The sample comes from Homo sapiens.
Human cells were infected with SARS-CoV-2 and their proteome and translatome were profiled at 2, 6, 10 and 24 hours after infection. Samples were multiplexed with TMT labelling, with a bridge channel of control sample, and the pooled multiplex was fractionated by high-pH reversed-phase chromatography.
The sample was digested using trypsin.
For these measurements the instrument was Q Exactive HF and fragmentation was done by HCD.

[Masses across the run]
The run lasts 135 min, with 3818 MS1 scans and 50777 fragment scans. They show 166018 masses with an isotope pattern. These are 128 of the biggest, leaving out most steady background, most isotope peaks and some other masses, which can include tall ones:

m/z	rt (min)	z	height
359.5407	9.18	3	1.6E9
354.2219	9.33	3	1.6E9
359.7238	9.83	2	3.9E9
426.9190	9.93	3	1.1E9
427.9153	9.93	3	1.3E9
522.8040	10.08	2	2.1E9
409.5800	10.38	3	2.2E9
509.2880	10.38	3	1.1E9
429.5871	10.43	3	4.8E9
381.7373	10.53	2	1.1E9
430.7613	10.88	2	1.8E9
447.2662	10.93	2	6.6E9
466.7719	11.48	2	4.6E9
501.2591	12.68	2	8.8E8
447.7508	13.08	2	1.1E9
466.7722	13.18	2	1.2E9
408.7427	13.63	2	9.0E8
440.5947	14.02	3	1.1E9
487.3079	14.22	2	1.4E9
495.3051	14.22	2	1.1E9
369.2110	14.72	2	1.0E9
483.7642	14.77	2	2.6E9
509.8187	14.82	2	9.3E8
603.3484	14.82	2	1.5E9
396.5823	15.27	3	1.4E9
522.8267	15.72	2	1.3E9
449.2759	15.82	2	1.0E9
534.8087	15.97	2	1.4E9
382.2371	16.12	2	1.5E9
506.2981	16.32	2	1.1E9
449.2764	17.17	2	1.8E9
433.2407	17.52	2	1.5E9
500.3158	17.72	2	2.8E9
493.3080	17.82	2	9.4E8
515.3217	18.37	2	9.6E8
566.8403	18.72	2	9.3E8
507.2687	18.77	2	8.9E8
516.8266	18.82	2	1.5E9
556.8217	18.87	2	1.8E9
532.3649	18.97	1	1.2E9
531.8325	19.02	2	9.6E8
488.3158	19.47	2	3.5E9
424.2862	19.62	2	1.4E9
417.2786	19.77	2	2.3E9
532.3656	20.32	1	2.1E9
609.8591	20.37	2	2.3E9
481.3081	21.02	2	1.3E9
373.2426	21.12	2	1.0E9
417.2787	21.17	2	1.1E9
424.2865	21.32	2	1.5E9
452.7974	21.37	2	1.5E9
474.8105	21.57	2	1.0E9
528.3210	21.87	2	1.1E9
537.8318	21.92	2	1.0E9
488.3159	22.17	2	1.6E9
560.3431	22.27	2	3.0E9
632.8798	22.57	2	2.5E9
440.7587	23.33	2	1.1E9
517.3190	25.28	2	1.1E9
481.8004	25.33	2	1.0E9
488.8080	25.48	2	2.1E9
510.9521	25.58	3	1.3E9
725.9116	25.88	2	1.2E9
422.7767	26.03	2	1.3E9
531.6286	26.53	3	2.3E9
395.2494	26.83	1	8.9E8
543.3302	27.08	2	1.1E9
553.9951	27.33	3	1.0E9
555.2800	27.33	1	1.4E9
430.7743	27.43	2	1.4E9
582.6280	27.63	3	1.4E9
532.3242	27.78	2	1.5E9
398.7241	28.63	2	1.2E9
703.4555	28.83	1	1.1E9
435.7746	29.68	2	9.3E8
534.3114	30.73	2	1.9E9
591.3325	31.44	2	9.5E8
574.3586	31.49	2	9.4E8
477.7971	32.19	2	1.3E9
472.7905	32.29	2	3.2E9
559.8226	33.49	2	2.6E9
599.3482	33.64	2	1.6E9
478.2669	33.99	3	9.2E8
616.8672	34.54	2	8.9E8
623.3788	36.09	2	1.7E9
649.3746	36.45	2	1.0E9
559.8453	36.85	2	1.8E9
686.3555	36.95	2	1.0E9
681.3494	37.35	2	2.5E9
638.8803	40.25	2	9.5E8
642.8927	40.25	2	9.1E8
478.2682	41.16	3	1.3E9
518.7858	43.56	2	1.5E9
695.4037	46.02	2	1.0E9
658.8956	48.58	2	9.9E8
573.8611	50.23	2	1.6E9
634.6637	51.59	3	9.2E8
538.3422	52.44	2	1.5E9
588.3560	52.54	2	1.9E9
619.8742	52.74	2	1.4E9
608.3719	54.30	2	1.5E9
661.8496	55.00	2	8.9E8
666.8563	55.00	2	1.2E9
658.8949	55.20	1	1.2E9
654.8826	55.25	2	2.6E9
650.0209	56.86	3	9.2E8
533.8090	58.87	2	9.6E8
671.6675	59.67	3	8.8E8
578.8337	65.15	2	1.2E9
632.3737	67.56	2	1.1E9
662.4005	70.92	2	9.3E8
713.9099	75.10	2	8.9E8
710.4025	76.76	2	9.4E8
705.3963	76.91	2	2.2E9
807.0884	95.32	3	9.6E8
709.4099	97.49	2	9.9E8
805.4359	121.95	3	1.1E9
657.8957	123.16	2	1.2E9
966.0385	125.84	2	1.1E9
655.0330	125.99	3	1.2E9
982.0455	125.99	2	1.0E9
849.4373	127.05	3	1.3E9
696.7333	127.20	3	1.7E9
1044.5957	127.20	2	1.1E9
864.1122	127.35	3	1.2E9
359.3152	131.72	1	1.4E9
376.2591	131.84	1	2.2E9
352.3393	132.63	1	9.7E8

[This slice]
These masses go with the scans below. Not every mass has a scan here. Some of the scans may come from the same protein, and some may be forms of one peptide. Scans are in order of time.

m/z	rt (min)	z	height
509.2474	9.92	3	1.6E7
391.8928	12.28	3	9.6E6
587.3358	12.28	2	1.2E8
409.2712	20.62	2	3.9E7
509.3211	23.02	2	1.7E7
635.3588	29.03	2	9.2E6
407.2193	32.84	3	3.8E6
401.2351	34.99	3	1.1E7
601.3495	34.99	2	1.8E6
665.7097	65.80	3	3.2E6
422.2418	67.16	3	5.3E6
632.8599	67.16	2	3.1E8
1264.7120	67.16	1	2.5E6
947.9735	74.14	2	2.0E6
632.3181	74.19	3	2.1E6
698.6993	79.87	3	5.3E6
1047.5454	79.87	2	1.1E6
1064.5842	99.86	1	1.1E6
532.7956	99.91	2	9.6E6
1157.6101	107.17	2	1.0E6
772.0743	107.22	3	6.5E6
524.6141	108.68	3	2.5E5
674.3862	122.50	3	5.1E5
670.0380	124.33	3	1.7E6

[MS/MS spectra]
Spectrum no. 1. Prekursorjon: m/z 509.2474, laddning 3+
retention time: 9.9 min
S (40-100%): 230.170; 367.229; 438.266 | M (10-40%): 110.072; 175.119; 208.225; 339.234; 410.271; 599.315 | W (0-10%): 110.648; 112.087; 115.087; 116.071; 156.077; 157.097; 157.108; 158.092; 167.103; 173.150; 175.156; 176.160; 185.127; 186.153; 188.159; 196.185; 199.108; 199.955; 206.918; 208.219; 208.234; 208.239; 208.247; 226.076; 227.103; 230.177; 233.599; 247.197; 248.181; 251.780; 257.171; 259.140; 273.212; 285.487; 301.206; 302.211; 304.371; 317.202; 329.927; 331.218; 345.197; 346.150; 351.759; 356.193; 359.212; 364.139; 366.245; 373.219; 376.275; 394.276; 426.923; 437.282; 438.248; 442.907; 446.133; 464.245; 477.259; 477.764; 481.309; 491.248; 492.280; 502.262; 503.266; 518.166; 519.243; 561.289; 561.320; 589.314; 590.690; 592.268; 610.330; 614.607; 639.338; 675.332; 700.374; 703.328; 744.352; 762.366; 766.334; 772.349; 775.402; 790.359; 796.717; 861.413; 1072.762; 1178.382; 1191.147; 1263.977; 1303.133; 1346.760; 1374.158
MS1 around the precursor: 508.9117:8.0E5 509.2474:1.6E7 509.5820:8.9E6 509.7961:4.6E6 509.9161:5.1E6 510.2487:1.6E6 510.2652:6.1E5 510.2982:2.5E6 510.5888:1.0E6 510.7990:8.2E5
Rank 1: [+229.1629]-EC[+57.0215]PSSHPEPTR
Match confidence: very high
Fragment annotation: 110.072 Imm-H | 112.087 Imm-R-NH3 | 157.108 y1-H2O | 158.092 y1-NH3 | 175.119 y1 | 230.170 intact tag | 259.140 y2-NH3 | 331.218 a1 | 356.193 y3-NH3 | 359.212 b1 | 373.219 y3 | 491.248 a2 | 502.262 y4 | 519.243 b2 | 599.315 y5 | 675.332 a4 | 703.328 b4 | 762.366 a5 | 772.349 b5-H2O | 790.359 b5

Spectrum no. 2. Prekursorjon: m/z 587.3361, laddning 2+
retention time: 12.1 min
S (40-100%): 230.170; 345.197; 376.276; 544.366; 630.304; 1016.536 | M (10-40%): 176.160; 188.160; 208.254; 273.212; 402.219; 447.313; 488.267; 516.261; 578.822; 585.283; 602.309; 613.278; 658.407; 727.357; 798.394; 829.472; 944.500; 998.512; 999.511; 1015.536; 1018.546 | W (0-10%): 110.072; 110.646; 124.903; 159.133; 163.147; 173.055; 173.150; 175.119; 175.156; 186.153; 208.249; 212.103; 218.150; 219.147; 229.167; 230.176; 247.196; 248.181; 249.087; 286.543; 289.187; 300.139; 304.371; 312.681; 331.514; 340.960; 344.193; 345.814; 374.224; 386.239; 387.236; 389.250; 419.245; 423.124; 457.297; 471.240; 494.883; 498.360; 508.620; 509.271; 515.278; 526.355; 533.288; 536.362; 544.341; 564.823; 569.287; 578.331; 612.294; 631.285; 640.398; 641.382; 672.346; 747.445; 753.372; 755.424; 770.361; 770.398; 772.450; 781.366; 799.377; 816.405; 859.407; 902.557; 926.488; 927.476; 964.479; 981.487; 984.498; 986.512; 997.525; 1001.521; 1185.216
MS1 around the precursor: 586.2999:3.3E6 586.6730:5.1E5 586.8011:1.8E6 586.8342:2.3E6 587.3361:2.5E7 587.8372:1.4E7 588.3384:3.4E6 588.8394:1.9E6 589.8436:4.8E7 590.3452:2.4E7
Rank 1: [+229.1629]-DGNNPAK[+229.1629]
Match confidence: very high
Fragment annotation: 212.103 internal-NP | 230.170 intact tag | 345.197 b1 | 374.224 a2 | 376.276 y1 | 402.219 b2 | 447.313 y2 | 488.267 a3 | 516.261 b3 | 526.355 y3-H2O | 544.366 y3 | 578.331 prec-H2O^2+ | 578.822 prec-NH3^2+ | 602.309 a4 | 612.294 b4-H2O | 613.278 b4-NH3 | 630.304 b4 | 640.398 y4-H2O | 641.382 y4-NH3 | 658.407 y4 | 727.357 b5 | 755.424 y5-NH3 | 770.398 a6 | 772.450 y5 | 781.366 b6-NH3 | 798.394 b6 | 829.472 y6

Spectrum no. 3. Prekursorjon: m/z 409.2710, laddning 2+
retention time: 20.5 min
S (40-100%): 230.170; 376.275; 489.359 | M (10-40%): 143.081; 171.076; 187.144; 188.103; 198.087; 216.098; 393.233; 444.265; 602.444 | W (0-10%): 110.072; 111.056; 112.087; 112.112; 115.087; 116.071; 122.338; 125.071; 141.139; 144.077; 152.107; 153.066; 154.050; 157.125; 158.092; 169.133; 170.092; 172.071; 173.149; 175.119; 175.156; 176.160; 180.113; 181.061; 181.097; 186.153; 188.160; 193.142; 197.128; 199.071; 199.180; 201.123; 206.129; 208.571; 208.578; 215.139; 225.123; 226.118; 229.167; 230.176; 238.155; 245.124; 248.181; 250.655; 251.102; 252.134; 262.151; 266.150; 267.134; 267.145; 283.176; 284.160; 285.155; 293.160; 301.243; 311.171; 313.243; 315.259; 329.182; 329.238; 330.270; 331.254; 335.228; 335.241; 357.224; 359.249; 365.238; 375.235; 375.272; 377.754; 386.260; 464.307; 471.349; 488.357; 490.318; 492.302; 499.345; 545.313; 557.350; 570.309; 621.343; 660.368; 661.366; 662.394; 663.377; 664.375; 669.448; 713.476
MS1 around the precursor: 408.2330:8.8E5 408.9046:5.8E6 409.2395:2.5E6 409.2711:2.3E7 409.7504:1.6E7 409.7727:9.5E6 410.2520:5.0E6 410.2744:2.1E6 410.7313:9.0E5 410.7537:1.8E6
Rank 1: no peptide assigned

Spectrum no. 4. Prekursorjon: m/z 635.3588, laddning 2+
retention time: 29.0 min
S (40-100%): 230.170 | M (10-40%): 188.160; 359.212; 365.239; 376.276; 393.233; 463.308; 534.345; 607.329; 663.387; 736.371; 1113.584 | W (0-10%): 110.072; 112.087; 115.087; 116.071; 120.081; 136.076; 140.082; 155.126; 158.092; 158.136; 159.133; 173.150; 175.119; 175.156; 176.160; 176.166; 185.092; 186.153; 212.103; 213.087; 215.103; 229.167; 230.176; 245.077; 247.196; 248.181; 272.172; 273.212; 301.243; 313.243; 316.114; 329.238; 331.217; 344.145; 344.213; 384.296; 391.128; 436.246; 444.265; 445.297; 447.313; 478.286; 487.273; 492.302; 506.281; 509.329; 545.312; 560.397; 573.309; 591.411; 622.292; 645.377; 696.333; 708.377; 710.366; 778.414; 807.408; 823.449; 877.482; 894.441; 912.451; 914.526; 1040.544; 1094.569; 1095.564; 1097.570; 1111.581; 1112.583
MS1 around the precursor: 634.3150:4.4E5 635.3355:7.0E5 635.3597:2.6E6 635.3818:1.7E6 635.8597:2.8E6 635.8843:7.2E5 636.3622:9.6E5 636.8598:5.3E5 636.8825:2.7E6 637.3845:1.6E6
Rank 1: [+229.1629]-YVDEASK[+229.1629]
Match confidence: very high
Fragment annotation: 136.076 Imm-Y | 230.170 intact tag | 316.114 internal-DEA | 344.145 internal-VDE | 365.239 a1 | 376.276 y1 | 393.233 b1 | 445.297 y2-H2O | 463.308 y2 | 492.302 b2 | 534.345 y3 | 607.329 b3 | 645.377 y4-H2O | 663.387 y4 | 708.377 a4 | 736.371 b4 | 778.414 y5 | 807.408 b5 | 877.482 y6 | 894.441 b6
Looks chimeric with: [+229.1629]-VDEHLAK[+229.1629] (2+), giving 444.265 b2 | 447.313 y2 | 560.397 y3 | 573.309 b3 | 710.366 b4 | 823.449 b5

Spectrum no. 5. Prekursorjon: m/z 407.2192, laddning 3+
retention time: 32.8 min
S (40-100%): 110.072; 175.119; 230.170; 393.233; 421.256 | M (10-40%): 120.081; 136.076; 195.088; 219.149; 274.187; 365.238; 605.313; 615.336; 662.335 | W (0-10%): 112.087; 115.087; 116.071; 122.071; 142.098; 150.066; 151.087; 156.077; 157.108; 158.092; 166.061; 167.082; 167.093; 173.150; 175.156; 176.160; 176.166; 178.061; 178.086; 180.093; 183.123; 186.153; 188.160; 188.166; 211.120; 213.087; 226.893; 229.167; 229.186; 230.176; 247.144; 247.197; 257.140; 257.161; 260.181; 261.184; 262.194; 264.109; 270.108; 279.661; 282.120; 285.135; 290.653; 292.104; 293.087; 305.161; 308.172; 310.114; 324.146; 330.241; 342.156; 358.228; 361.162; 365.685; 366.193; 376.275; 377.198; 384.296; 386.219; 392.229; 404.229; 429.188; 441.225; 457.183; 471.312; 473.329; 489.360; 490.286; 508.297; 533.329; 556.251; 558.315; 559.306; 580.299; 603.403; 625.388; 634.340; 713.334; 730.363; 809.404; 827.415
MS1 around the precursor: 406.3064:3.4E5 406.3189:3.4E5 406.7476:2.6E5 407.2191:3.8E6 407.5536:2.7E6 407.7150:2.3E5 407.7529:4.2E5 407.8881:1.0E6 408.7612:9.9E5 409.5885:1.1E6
Rank 1: [+229.1629]-YPN[+0.9840]GHFVR
Match confidence: very high
Fragment annotation: 110.072 Imm-H | 112.087 Imm-R-NH3 | 120.081 Imm-F | 136.076 Imm-Y | 157.108 y1-H2O | 158.092 y1-NH3 | 167.093 internal-GH-CO | 175.119 y1 | 195.088 internal-GH | 213.087 internal-PN[+0.9840] | 219.149 internal-FV-CO | 230.170 intact tag | 247.144 internal-FV | 257.140 internal-HF-CO | 257.161 y2-NH3 | 270.108 internal-PN[+0.9840]G | 274.187 y2 | 279.661 y4^2+ | 285.135 internal-HF | 308.172 y5^2+ | 310.114 internal-N[+0.9840]GH | 342.156 internal-GHF | 365.238 a1 | 365.685 y6^2+ | 393.233 b1 | 404.229 y3-NH3 | 421.256 y3 | 441.225 internal-GHFV | 457.183 internal-N[+0.9840]GHF | 490.286 b2 | 558.315 y4 | 605.313 b3 | 615.336 y5 | 634.340 a4 | 662.335 b4 | 713.334 y6-NH3 | 730.363 y6 | 827.415 y7

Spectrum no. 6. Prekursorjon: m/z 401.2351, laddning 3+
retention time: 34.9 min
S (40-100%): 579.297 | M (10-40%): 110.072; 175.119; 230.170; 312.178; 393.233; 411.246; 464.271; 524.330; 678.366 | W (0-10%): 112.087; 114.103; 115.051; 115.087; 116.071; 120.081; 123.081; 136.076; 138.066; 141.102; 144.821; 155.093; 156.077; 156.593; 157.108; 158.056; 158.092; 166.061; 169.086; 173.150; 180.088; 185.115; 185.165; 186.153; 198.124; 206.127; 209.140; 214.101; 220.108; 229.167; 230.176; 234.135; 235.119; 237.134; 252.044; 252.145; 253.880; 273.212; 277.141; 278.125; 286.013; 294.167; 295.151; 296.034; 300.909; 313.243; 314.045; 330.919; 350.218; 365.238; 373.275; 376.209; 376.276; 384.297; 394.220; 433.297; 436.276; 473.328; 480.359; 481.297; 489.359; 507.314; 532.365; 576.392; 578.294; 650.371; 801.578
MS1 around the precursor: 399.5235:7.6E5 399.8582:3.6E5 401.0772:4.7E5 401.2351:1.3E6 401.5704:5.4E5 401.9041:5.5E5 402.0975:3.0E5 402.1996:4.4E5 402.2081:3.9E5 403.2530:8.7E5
Rank 1: [+229.1629]-YADVIVHR
Match confidence: very high
Fragment annotation: 110.072 Imm-H | 112.087 Imm-R-NH3 | 136.076 Imm-Y | 156.593 y2^2+ | 157.108 y1-H2O | 158.092 y1-NH3 | 175.119 y1 | 206.127 y3^2+ | 209.140 internal-VH-CO | 230.170 intact tag | 237.134 internal-VH | 294.167 y2-H2O | 295.151 y2-NH3 | 312.178 y2 | 350.218 internal-IVH | 365.238 a1 | 393.233 b1 | 394.220 y3-NH3 | 411.246 y3 | 436.276 a2 | 464.271 b2 | 524.330 y4 | 579.297 b3 | 650.371 a4 | 678.366 b4

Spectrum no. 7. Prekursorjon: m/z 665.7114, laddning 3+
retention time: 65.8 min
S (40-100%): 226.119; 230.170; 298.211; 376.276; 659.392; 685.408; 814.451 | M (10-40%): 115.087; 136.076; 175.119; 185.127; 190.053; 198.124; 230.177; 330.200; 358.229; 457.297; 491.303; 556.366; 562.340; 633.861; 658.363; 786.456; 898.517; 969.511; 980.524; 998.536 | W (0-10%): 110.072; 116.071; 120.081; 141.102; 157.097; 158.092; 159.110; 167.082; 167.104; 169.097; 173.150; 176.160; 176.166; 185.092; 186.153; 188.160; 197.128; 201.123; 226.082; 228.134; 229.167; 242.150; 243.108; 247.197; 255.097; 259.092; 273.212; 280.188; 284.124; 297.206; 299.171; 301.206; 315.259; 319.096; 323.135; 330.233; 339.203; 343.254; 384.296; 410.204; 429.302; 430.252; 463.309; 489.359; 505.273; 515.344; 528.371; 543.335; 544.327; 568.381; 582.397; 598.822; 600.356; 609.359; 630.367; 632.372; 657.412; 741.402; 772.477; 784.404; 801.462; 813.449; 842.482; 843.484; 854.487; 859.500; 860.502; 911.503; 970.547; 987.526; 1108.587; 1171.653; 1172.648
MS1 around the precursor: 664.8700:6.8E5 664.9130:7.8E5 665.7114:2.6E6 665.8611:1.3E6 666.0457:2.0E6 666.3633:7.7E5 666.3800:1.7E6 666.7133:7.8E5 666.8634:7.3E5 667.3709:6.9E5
Rank 1: [+229.1629]-QVVEEPSPQLPADK[+229.1629]
Match confidence: very high
Fragment annotation: 141.102 internal-PA-CO | 157.097 internal-PS-CO | 167.082 internal-PS-H2O | 169.097 internal-PA | 185.092 internal-PS | 198.124 internal-PQ-CO | 226.119 internal-PQ | 230.170 intact tag | 242.150 internal-QL | 259.092 internal-EE | 284.124 internal-PAD | 330.200 y4^2+ | 330.233 a1 | 339.203 internal-PQL | 358.229 b1 | 376.276 y1 | 410.204 internal-PSPQ | 429.302 a2 | 457.297 b2 | 491.303 y2 | 528.371 a3 | 544.327 y3-H2O | 556.366 b3 | 562.340 y3 | 657.412 a4 | 659.392 y4 | 685.408 b4 | 772.477 y5 | 786.456 a5 | 814.451 b5 | 911.503 b6 | 980.524 b7-H2O | 998.536 b7

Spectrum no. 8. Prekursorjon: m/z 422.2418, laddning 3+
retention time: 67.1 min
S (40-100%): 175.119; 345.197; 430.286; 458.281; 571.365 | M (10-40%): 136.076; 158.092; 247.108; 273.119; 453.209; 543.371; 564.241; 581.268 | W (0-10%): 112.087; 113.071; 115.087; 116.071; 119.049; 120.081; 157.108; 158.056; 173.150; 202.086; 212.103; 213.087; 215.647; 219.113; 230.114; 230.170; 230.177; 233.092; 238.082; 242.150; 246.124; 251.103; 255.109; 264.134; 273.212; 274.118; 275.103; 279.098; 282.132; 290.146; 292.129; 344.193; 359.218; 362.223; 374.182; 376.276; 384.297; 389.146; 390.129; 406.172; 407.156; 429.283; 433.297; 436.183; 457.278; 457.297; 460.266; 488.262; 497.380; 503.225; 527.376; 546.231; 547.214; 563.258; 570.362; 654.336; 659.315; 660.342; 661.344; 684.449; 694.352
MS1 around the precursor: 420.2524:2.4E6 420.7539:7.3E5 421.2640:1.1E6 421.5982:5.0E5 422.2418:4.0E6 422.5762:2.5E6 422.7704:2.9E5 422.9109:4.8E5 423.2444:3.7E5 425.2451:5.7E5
Rank 1: [+229.1629]-DILIQYDR
Match confidence: very high
Fragment annotation: 112.087 Imm-R-NH3 | 136.076 Imm-Y | 157.108 y1-H2O | 158.092 y1-NH3 | 175.119 y1 | 230.170 intact tag | 242.150 internal-IQ | 251.103 internal-YD-CO | 264.134 internal-QY-CO | 273.119 y2-NH3 | 279.098 internal-YD | 282.132 y4-H2O^2+ | 290.146 y2 | 292.129 internal-QY | 345.197 b1 | 407.156 internal-QYD | 430.286 a2 | 436.183 y3-NH3 | 453.209 y3 | 458.281 b2 | 543.371 a3 | 563.258 y4-H2O | 564.241 y4-NH3 | 571.365 b3 | 581.268 y4 | 684.449 b4 | 694.352 y5

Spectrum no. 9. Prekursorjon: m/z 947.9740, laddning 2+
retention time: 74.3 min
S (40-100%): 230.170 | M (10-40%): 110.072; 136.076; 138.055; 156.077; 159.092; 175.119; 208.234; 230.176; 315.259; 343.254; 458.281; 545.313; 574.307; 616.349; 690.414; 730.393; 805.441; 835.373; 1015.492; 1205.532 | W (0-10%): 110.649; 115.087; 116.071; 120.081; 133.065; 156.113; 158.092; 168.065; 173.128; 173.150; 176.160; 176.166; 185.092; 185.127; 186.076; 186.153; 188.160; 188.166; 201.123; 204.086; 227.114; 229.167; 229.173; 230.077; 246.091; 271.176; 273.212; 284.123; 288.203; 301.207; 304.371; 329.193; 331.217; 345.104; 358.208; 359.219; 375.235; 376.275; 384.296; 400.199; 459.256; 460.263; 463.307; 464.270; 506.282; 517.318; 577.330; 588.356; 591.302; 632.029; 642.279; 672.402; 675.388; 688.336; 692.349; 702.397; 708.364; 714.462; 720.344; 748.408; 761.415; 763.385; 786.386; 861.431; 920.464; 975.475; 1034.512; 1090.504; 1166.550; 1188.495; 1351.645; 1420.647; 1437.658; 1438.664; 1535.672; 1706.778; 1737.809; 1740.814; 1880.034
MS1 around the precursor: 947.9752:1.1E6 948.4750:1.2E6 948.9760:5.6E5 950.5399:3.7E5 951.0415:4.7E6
Rank 1: [+229.1629]-IDSANMNDDITTSLR
Match confidence: very high
Fragment annotation: 158.092 y1-NH3 | 175.119 y1 | 230.170 intact tag | 271.176 y2-NH3 | 288.203 y2 | 315.259 a1 | 343.254 b1 | 345.104 internal-NDD | 358.208 y3-NH3 | 375.235 y3 | 458.281 b2 | 459.256 y4-NH3 | 517.318 a3 | 545.313 b3 | 577.330 y5 | 588.356 a4 | 616.349 b4 | 672.402 y6-H2O | 690.414 y6 | 702.397 a5 | 730.393 b5 | 805.441 y7 | 861.431 b6 | 920.464 y8 | 975.475 b7 | 1034.512 y9 | 1090.504 b8 | 1188.495 b9-NH3 | 1205.532 b9 | 1420.647 y13-NH3 | 1437.658 y13 | 1438.664 y13 13C | 1535.672 y14-NH3

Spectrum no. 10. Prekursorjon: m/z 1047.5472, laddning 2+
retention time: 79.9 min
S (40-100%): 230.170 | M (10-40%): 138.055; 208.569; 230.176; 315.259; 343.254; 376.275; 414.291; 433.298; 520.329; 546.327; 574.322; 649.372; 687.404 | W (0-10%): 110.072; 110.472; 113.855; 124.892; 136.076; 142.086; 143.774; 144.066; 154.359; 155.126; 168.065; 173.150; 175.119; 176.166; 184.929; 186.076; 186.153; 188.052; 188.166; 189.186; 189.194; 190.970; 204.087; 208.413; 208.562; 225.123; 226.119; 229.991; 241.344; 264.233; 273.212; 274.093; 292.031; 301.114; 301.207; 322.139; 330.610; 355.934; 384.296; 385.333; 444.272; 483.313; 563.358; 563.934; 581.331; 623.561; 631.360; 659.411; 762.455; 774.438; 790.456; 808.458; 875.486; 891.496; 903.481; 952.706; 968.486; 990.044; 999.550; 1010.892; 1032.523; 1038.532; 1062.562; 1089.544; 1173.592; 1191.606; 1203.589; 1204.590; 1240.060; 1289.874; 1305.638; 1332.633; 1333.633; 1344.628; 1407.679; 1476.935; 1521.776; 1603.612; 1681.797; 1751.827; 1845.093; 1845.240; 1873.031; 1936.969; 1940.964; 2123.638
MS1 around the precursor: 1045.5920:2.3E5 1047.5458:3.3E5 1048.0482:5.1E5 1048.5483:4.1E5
Rank 1: [+229.1629]-LAC[+57.0215]LSEEGNEIESGK[+229.1629]
Match confidence: very high
Fragment annotation: 230.170 intact tag | 301.114 internal-EGN | 315.259 a1 | 343.254 b1 | 376.275 y1 | 414.291 b2 | 433.298 y2 | 520.329 y3 | 546.327 a3 | 574.322 b3 | 631.360 y4-H2O | 649.372 y4 | 659.411 a4 | 687.404 b4 | 762.455 y5 | 774.438 b5 | 875.486 a6 | 891.496 y6 | 903.481 b6 | 1032.523 b7 | 1038.532 prec-H2O^2+ | 1062.562 y8 | 1089.544 b8 | 1173.592 y9-H2O | 1191.606 y9 | 1203.589 b9 | 1204.590 b9 13C | 1332.633 b10 | 1333.633 b10 13C | 1407.679 y11 | 1751.827 y14

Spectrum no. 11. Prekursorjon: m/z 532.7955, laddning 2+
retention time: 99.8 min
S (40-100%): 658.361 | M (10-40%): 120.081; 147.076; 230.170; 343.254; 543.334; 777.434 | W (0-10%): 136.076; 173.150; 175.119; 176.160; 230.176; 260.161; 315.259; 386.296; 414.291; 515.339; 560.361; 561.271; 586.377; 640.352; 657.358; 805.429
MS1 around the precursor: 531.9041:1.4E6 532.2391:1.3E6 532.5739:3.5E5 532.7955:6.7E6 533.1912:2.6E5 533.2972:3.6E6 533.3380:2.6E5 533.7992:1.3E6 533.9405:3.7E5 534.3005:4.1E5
Rank 1: [+229.1629]-LAEDFLQ
Match confidence: very high
Fragment annotation: 120.081 Imm-F | 147.076 y1 | 230.170 intact tag | 260.161 y2 | 315.259 a1 | 343.254 b1 | 386.296 a2 | 414.291 b2 | 515.339 a3 | 543.334 b3 | 640.352 b4-H2O | 658.361 b4 | 777.434 a5 | 805.429 b5

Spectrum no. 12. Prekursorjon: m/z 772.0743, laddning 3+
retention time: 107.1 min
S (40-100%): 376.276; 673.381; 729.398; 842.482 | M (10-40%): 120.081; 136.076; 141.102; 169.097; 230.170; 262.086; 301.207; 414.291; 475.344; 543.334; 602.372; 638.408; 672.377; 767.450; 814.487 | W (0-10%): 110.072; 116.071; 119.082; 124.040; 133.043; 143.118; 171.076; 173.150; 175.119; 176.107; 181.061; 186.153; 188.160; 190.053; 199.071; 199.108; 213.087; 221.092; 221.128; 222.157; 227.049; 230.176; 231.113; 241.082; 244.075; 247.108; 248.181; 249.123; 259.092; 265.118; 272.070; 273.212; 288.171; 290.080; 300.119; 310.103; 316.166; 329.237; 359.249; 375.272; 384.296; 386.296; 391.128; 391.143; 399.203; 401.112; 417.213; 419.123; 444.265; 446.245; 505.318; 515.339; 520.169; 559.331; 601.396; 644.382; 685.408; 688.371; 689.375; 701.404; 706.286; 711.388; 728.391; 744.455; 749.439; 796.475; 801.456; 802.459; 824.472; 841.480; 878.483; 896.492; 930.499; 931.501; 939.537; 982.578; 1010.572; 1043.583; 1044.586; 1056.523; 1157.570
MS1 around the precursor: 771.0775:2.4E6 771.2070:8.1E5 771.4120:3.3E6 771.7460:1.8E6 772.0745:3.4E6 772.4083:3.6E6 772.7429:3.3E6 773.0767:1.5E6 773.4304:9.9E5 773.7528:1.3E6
Rank 1: [+229.1629]-AIEEGIPAFTC[+57.0215]EEYVK[+229.1629]
Match confidence: very high
Fragment annotation: 120.081 Imm-F | 133.043 Imm-C(cam) | 136.076 Imm-Y | 141.102 internal-PA-CO | 169.097 internal-PA | 221.128 internal-FT-CO | 230.170 intact tag | 231.113 internal-FT-H2O | 241.082 internal-EE-H2O | 244.075 internal-TC[+57.0215]-H2O | 249.123 internal-FT | 259.092 internal-EE | 262.086 internal-TC[+57.0215] | 272.070 internal-C[+57.0215]E-H2O | 273.212 a1 | 290.080 internal-C[+57.0215]E | 301.207 b1 | 316.166 internal-PAF | 359.249 y1-NH3 | 376.276 y1 | 386.296 a2 | 391.128 internal-TC[+57.0215]E | 401.112 internal-C[+57.0215]EE-H2O | 414.291 b2 | 417.213 internal-PAFT | 419.123 internal-C[+57.0215]EE | 475.344 y2 | 515.339 a3 | 520.169 internal-TC[+57.0215]EE | 543.334 b3 | 638.408 y3 | 644.382 a4 | 672.377 b4 | 701.404 a5 | 706.286 internal-PAFTC[+57.0215]E | 711.388 b5-H2O | 729.398 b5 | 749.439 y4-H2O | 767.450 y4 | 814.487 a6 | 824.472 b6-H2O | 842.482 b6 | 878.483 y5-H2O | 896.492 y5 | 939.537 b7 | 982.578 a8 | 1010.572 b8 | 1056.523 y6 | 1157.570 y7

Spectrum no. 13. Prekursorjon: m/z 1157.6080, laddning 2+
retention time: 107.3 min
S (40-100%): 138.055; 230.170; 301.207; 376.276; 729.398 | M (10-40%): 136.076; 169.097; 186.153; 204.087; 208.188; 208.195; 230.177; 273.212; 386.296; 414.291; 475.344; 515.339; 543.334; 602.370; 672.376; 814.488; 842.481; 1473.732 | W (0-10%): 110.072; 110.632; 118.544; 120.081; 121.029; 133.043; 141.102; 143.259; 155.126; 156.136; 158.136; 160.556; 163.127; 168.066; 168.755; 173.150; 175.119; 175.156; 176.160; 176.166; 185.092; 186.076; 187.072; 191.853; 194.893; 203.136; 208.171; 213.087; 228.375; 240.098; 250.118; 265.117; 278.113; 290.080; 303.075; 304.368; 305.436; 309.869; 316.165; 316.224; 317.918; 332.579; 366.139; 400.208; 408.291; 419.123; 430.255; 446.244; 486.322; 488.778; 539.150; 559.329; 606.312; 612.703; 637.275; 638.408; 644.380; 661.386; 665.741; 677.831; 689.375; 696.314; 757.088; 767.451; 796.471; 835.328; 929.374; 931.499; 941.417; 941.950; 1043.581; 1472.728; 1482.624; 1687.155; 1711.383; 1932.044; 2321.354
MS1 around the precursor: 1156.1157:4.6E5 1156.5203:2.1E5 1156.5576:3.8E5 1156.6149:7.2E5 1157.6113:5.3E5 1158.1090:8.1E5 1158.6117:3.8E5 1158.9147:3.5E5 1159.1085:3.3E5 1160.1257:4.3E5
Same neutral mass as scan 12, in a different charge state and at about the same time. Shared peaks include scan 12's b3, b4, b5, b6, y1, y2, y3 and y4.
Rank 1: [+229.1629]-AIEEGIPAFTC[+57.0215]EEYVK[+229.1629]
Match confidence: very high
Fragment annotation: 120.081 Imm-F | 133.043 Imm-C(cam) | 136.076 Imm-Y | 141.102 internal-PA-CO | 169.097 internal-PA | 187.072 internal-EG | 230.170 intact tag | 273.212 a1 | 290.080 internal-C[+57.0215]E | 301.207 b1 | 316.165 internal-PAF | 376.276 y1 | 386.296 a2 | 414.291 b2 | 419.123 internal-C[+57.0215]EE | 475.344 y2 | 515.339 a3 | 543.334 b3 | 638.408 y3 | 644.380 a4 | 672.376 b4 | 729.398 b5 | 767.451 y4 | 814.488 a6 | 842.481 b6 | 941.950 y14-H2O^2+ | 1472.728 y10 | 1473.732 y10 13C

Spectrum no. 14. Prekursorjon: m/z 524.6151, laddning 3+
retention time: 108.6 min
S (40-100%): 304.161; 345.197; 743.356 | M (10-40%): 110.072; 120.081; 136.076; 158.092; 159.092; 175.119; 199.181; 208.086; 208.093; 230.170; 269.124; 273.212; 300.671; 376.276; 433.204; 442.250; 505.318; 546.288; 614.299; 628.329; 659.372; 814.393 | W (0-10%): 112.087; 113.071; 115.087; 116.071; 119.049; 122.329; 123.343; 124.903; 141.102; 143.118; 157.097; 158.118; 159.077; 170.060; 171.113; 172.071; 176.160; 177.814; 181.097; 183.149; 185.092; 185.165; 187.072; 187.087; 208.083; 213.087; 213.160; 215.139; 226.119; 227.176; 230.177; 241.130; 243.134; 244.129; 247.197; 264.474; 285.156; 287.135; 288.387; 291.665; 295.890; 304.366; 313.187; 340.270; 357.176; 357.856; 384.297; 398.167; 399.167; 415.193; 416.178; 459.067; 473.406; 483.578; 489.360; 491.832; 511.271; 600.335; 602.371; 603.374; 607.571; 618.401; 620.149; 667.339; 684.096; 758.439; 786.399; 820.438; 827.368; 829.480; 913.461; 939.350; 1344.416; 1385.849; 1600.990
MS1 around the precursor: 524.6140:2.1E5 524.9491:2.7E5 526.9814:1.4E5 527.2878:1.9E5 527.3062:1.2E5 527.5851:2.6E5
Rank 1: [+229.1629]-DPWDAVLLEER
Match confidence: very high
Fragment annotation: 112.087 Imm-R-NH3 | 143.118 internal-AV-CO | 158.092 y1-NH3 | 159.077 internal-DA-CO | 159.092 Imm-W | 171.113 internal-AV | 175.119 y1 | 185.165 internal-VL-CO | 187.072 internal-DA | 199.181 internal-LL-CO | 213.160 internal-VL | 215.139 internal-LE-CO | 227.176 internal-LL | 230.170 intact tag | 243.134 internal-LE | 287.135 y2-NH3 | 304.161 y2 | 345.197 b1 | 399.167 internal-PWD | 415.193 y3-H2O | 416.178 y3-NH3 | 433.204 y3 | 442.250 b2 | 546.288 y4 | 600.335 a3 | 628.329 b3 | 659.372 y5 | 743.356 b4 | 758.439 y6 | 786.399 a5 | 814.393 b5 | 829.480 y7 | 913.461 b6

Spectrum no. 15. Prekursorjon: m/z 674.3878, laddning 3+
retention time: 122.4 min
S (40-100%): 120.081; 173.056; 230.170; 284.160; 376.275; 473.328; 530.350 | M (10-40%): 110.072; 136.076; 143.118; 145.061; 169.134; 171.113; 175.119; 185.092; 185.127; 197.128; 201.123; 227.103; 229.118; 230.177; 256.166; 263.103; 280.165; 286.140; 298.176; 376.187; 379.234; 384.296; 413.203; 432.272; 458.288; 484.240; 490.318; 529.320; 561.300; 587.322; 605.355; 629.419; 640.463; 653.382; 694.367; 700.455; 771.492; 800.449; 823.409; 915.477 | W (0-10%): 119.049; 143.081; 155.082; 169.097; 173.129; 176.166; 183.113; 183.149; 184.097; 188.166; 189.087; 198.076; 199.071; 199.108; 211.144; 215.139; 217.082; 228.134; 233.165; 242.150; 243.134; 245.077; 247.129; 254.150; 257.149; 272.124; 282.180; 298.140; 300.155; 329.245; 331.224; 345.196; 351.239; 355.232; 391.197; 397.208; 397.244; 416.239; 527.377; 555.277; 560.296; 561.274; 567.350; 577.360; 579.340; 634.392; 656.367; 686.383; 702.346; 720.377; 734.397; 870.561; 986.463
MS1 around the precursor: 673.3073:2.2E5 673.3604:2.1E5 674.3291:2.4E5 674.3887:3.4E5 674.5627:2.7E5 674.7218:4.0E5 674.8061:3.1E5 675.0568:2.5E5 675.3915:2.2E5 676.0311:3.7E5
Rank 1: [+42.0106]-AAVEAAAEPVTVVAAVGPK[+229.1629]
Match confidence: very high
Fragment annotation: 185.092 b2 | 228.134 internal-AVG | 230.170 intact tag | 242.150 internal-VAA | 254.150 internal-VGP | 256.166 a3 | 272.124 internal-EAA | 280.165 internal-PVT-H2O | 284.160 b3 | 298.140 internal-AEP | 298.176 internal-PVT | 300.155 internal-AVE | 376.275 y1 | 397.208 internal-AEPV | 397.244 internal-PVTV | 413.203 b4 | 473.328 y2 | 484.240 b5 | 530.350 y3 | 555.277 b6 | 567.350 internal-PVTVVA | 629.419 y4 | 700.455 y5 | 771.492 y6 | 870.561 y7

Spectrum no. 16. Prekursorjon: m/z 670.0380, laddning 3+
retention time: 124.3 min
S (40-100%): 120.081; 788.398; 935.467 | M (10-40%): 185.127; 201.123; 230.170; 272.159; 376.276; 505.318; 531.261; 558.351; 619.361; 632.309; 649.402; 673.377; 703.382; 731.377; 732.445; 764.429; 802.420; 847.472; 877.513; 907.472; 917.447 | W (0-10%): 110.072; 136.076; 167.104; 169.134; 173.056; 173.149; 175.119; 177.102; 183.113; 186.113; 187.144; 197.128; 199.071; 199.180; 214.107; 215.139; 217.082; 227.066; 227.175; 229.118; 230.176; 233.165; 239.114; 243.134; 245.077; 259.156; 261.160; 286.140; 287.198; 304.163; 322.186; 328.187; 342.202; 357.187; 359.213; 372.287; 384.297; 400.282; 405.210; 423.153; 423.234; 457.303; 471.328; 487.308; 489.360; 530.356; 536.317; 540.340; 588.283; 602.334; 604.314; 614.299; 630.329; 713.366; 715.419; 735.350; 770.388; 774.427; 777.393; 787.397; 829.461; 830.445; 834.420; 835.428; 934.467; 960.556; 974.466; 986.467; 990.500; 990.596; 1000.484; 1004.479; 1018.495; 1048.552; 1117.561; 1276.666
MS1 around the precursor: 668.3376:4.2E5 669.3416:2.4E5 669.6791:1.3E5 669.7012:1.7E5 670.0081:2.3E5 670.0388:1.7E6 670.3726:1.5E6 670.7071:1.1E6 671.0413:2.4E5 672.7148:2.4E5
Rank 1: [+229.1629]-EGDTVGFLLDLNEK[+229.1629]
Match confidence: very high
Fragment annotation: 120.081 Imm-F | 173.056 internal-GD | 183.113 internal-TV-H2O | 199.071 internal-DT-H2O | 199.180 internal-LL-CO | 201.123 internal-TV | 217.082 internal-DT | 227.175 internal-LL | 229.118 internal-LD | 230.170 intact tag | 233.165 internal-FL-CO | 261.160 internal-FL | 342.202 internal-LLD | 359.213 b1 | 376.276 y1 | 405.210 internal-TVGF | 487.308 y2-H2O | 505.318 y2 | 531.261 b3 | 602.334 y3-NH3 | 604.314 a4 | 614.299 b4-H2O | 619.361 y3 | 632.309 b4 | 703.382 a5 | 713.366 b5-H2O | 715.419 y4-NH3 | 731.377 b5 | 732.445 y4 | 770.388 b6-H2O | 788.398 b6 | 829.461 y5-H2O | 830.445 y5-NH3 | 847.472 y5 | 907.472 a7 | 935.467 b7 | 960.556 y6 | 1048.552 b8 | 1276.666 b10

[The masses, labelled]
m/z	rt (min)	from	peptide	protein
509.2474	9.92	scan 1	[+229.1629]-EC[+57.0215]PSSHPEPTR	PIK3C2A
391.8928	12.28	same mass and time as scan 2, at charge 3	[+229.1629]-DGNNPAK[+229.1629]	HMGN4
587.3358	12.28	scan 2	[+229.1629]-DGNNPAK[+229.1629]	HMGN4
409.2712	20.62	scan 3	unknown	-
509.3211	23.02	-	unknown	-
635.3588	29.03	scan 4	[+229.1629]-YVDEASK[+229.1629]	RPS16
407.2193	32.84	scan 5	[+229.1629]-YPN[+0.9840]GHFVR	DIS3 (or a close relative)
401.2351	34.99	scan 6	[+229.1629]-YADVIVHR	DIS3
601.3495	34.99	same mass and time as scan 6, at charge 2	[+229.1629]-YADVIVHR	DIS3
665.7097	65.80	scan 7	[+229.1629]-QVVEEPSPQLPADK[+229.1629]	MAP2K6
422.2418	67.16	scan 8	[+229.1629]-DILIQYDR	RPS16
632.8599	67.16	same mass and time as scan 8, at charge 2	[+229.1629]-DILIQYDR	RPS16
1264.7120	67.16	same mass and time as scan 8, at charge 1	[+229.1629]-DILIQYDR	RPS16
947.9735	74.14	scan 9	[+229.1629]-IDSANMNDDITTSLR	DIS3
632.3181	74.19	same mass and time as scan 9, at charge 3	[+229.1629]-IDSANMNDDITTSLR	DIS3
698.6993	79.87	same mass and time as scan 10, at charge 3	[+229.1629]-LAC[+57.0215]LSEEGNEIESGK[+229.1629]	DIS3
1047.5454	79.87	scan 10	[+229.1629]-LAC[+57.0215]LSEEGNEIESGK[+229.1629]	DIS3
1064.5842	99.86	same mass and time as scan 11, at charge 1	[+229.1629]-LAEDFLQ	BPHL
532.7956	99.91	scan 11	[+229.1629]-LAEDFLQ	BPHL
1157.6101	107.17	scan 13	[+229.1629]-AIEEGIPAFTC[+57.0215]EEYVK[+229.1629]	DIS3
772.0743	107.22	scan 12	[+229.1629]-AIEEGIPAFTC[+57.0215]EEYVK[+229.1629]	DIS3
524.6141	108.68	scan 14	[+229.1629]-DPWDAVLLEER	PIK3C2A
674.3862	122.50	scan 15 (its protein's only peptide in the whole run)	[+42.0106]-AAVEAAAEPVTVVAAVGPK[+229.1629]	RUNDC1 (rests on one peptide)
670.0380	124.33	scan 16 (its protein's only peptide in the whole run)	[+229.1629]-EGDTVGFLLDLNEK[+229.1629]	RSPRY1 (rests on one peptide)

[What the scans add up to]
- Scans 1 and 14: 2 peptides of Phosphatidylinositol 4-phosphate 3-kinase C2 domain-containing subunit alpha (PIK3C2A, O00443). These scans cover residues 12-22 and 302-312 of its 1686 residues.
- Scans 4 and 8: 2 peptides of Small ribosomal subunit protein uS9 (RPS16, P62249). These scans cover residues 99-105 and 110-117 of its 146 residues.
- Scans 5, 6, 9, 10, 12 and 13: 5 peptides of Exosome complex exonuclease RRP44 (DIS3, Q9Y2L1). These scans cover residues 184-199, 211-225, 411-418, 597-611 and 782-789 of its 958 residues. 1 of the peptides could also come from a close relative.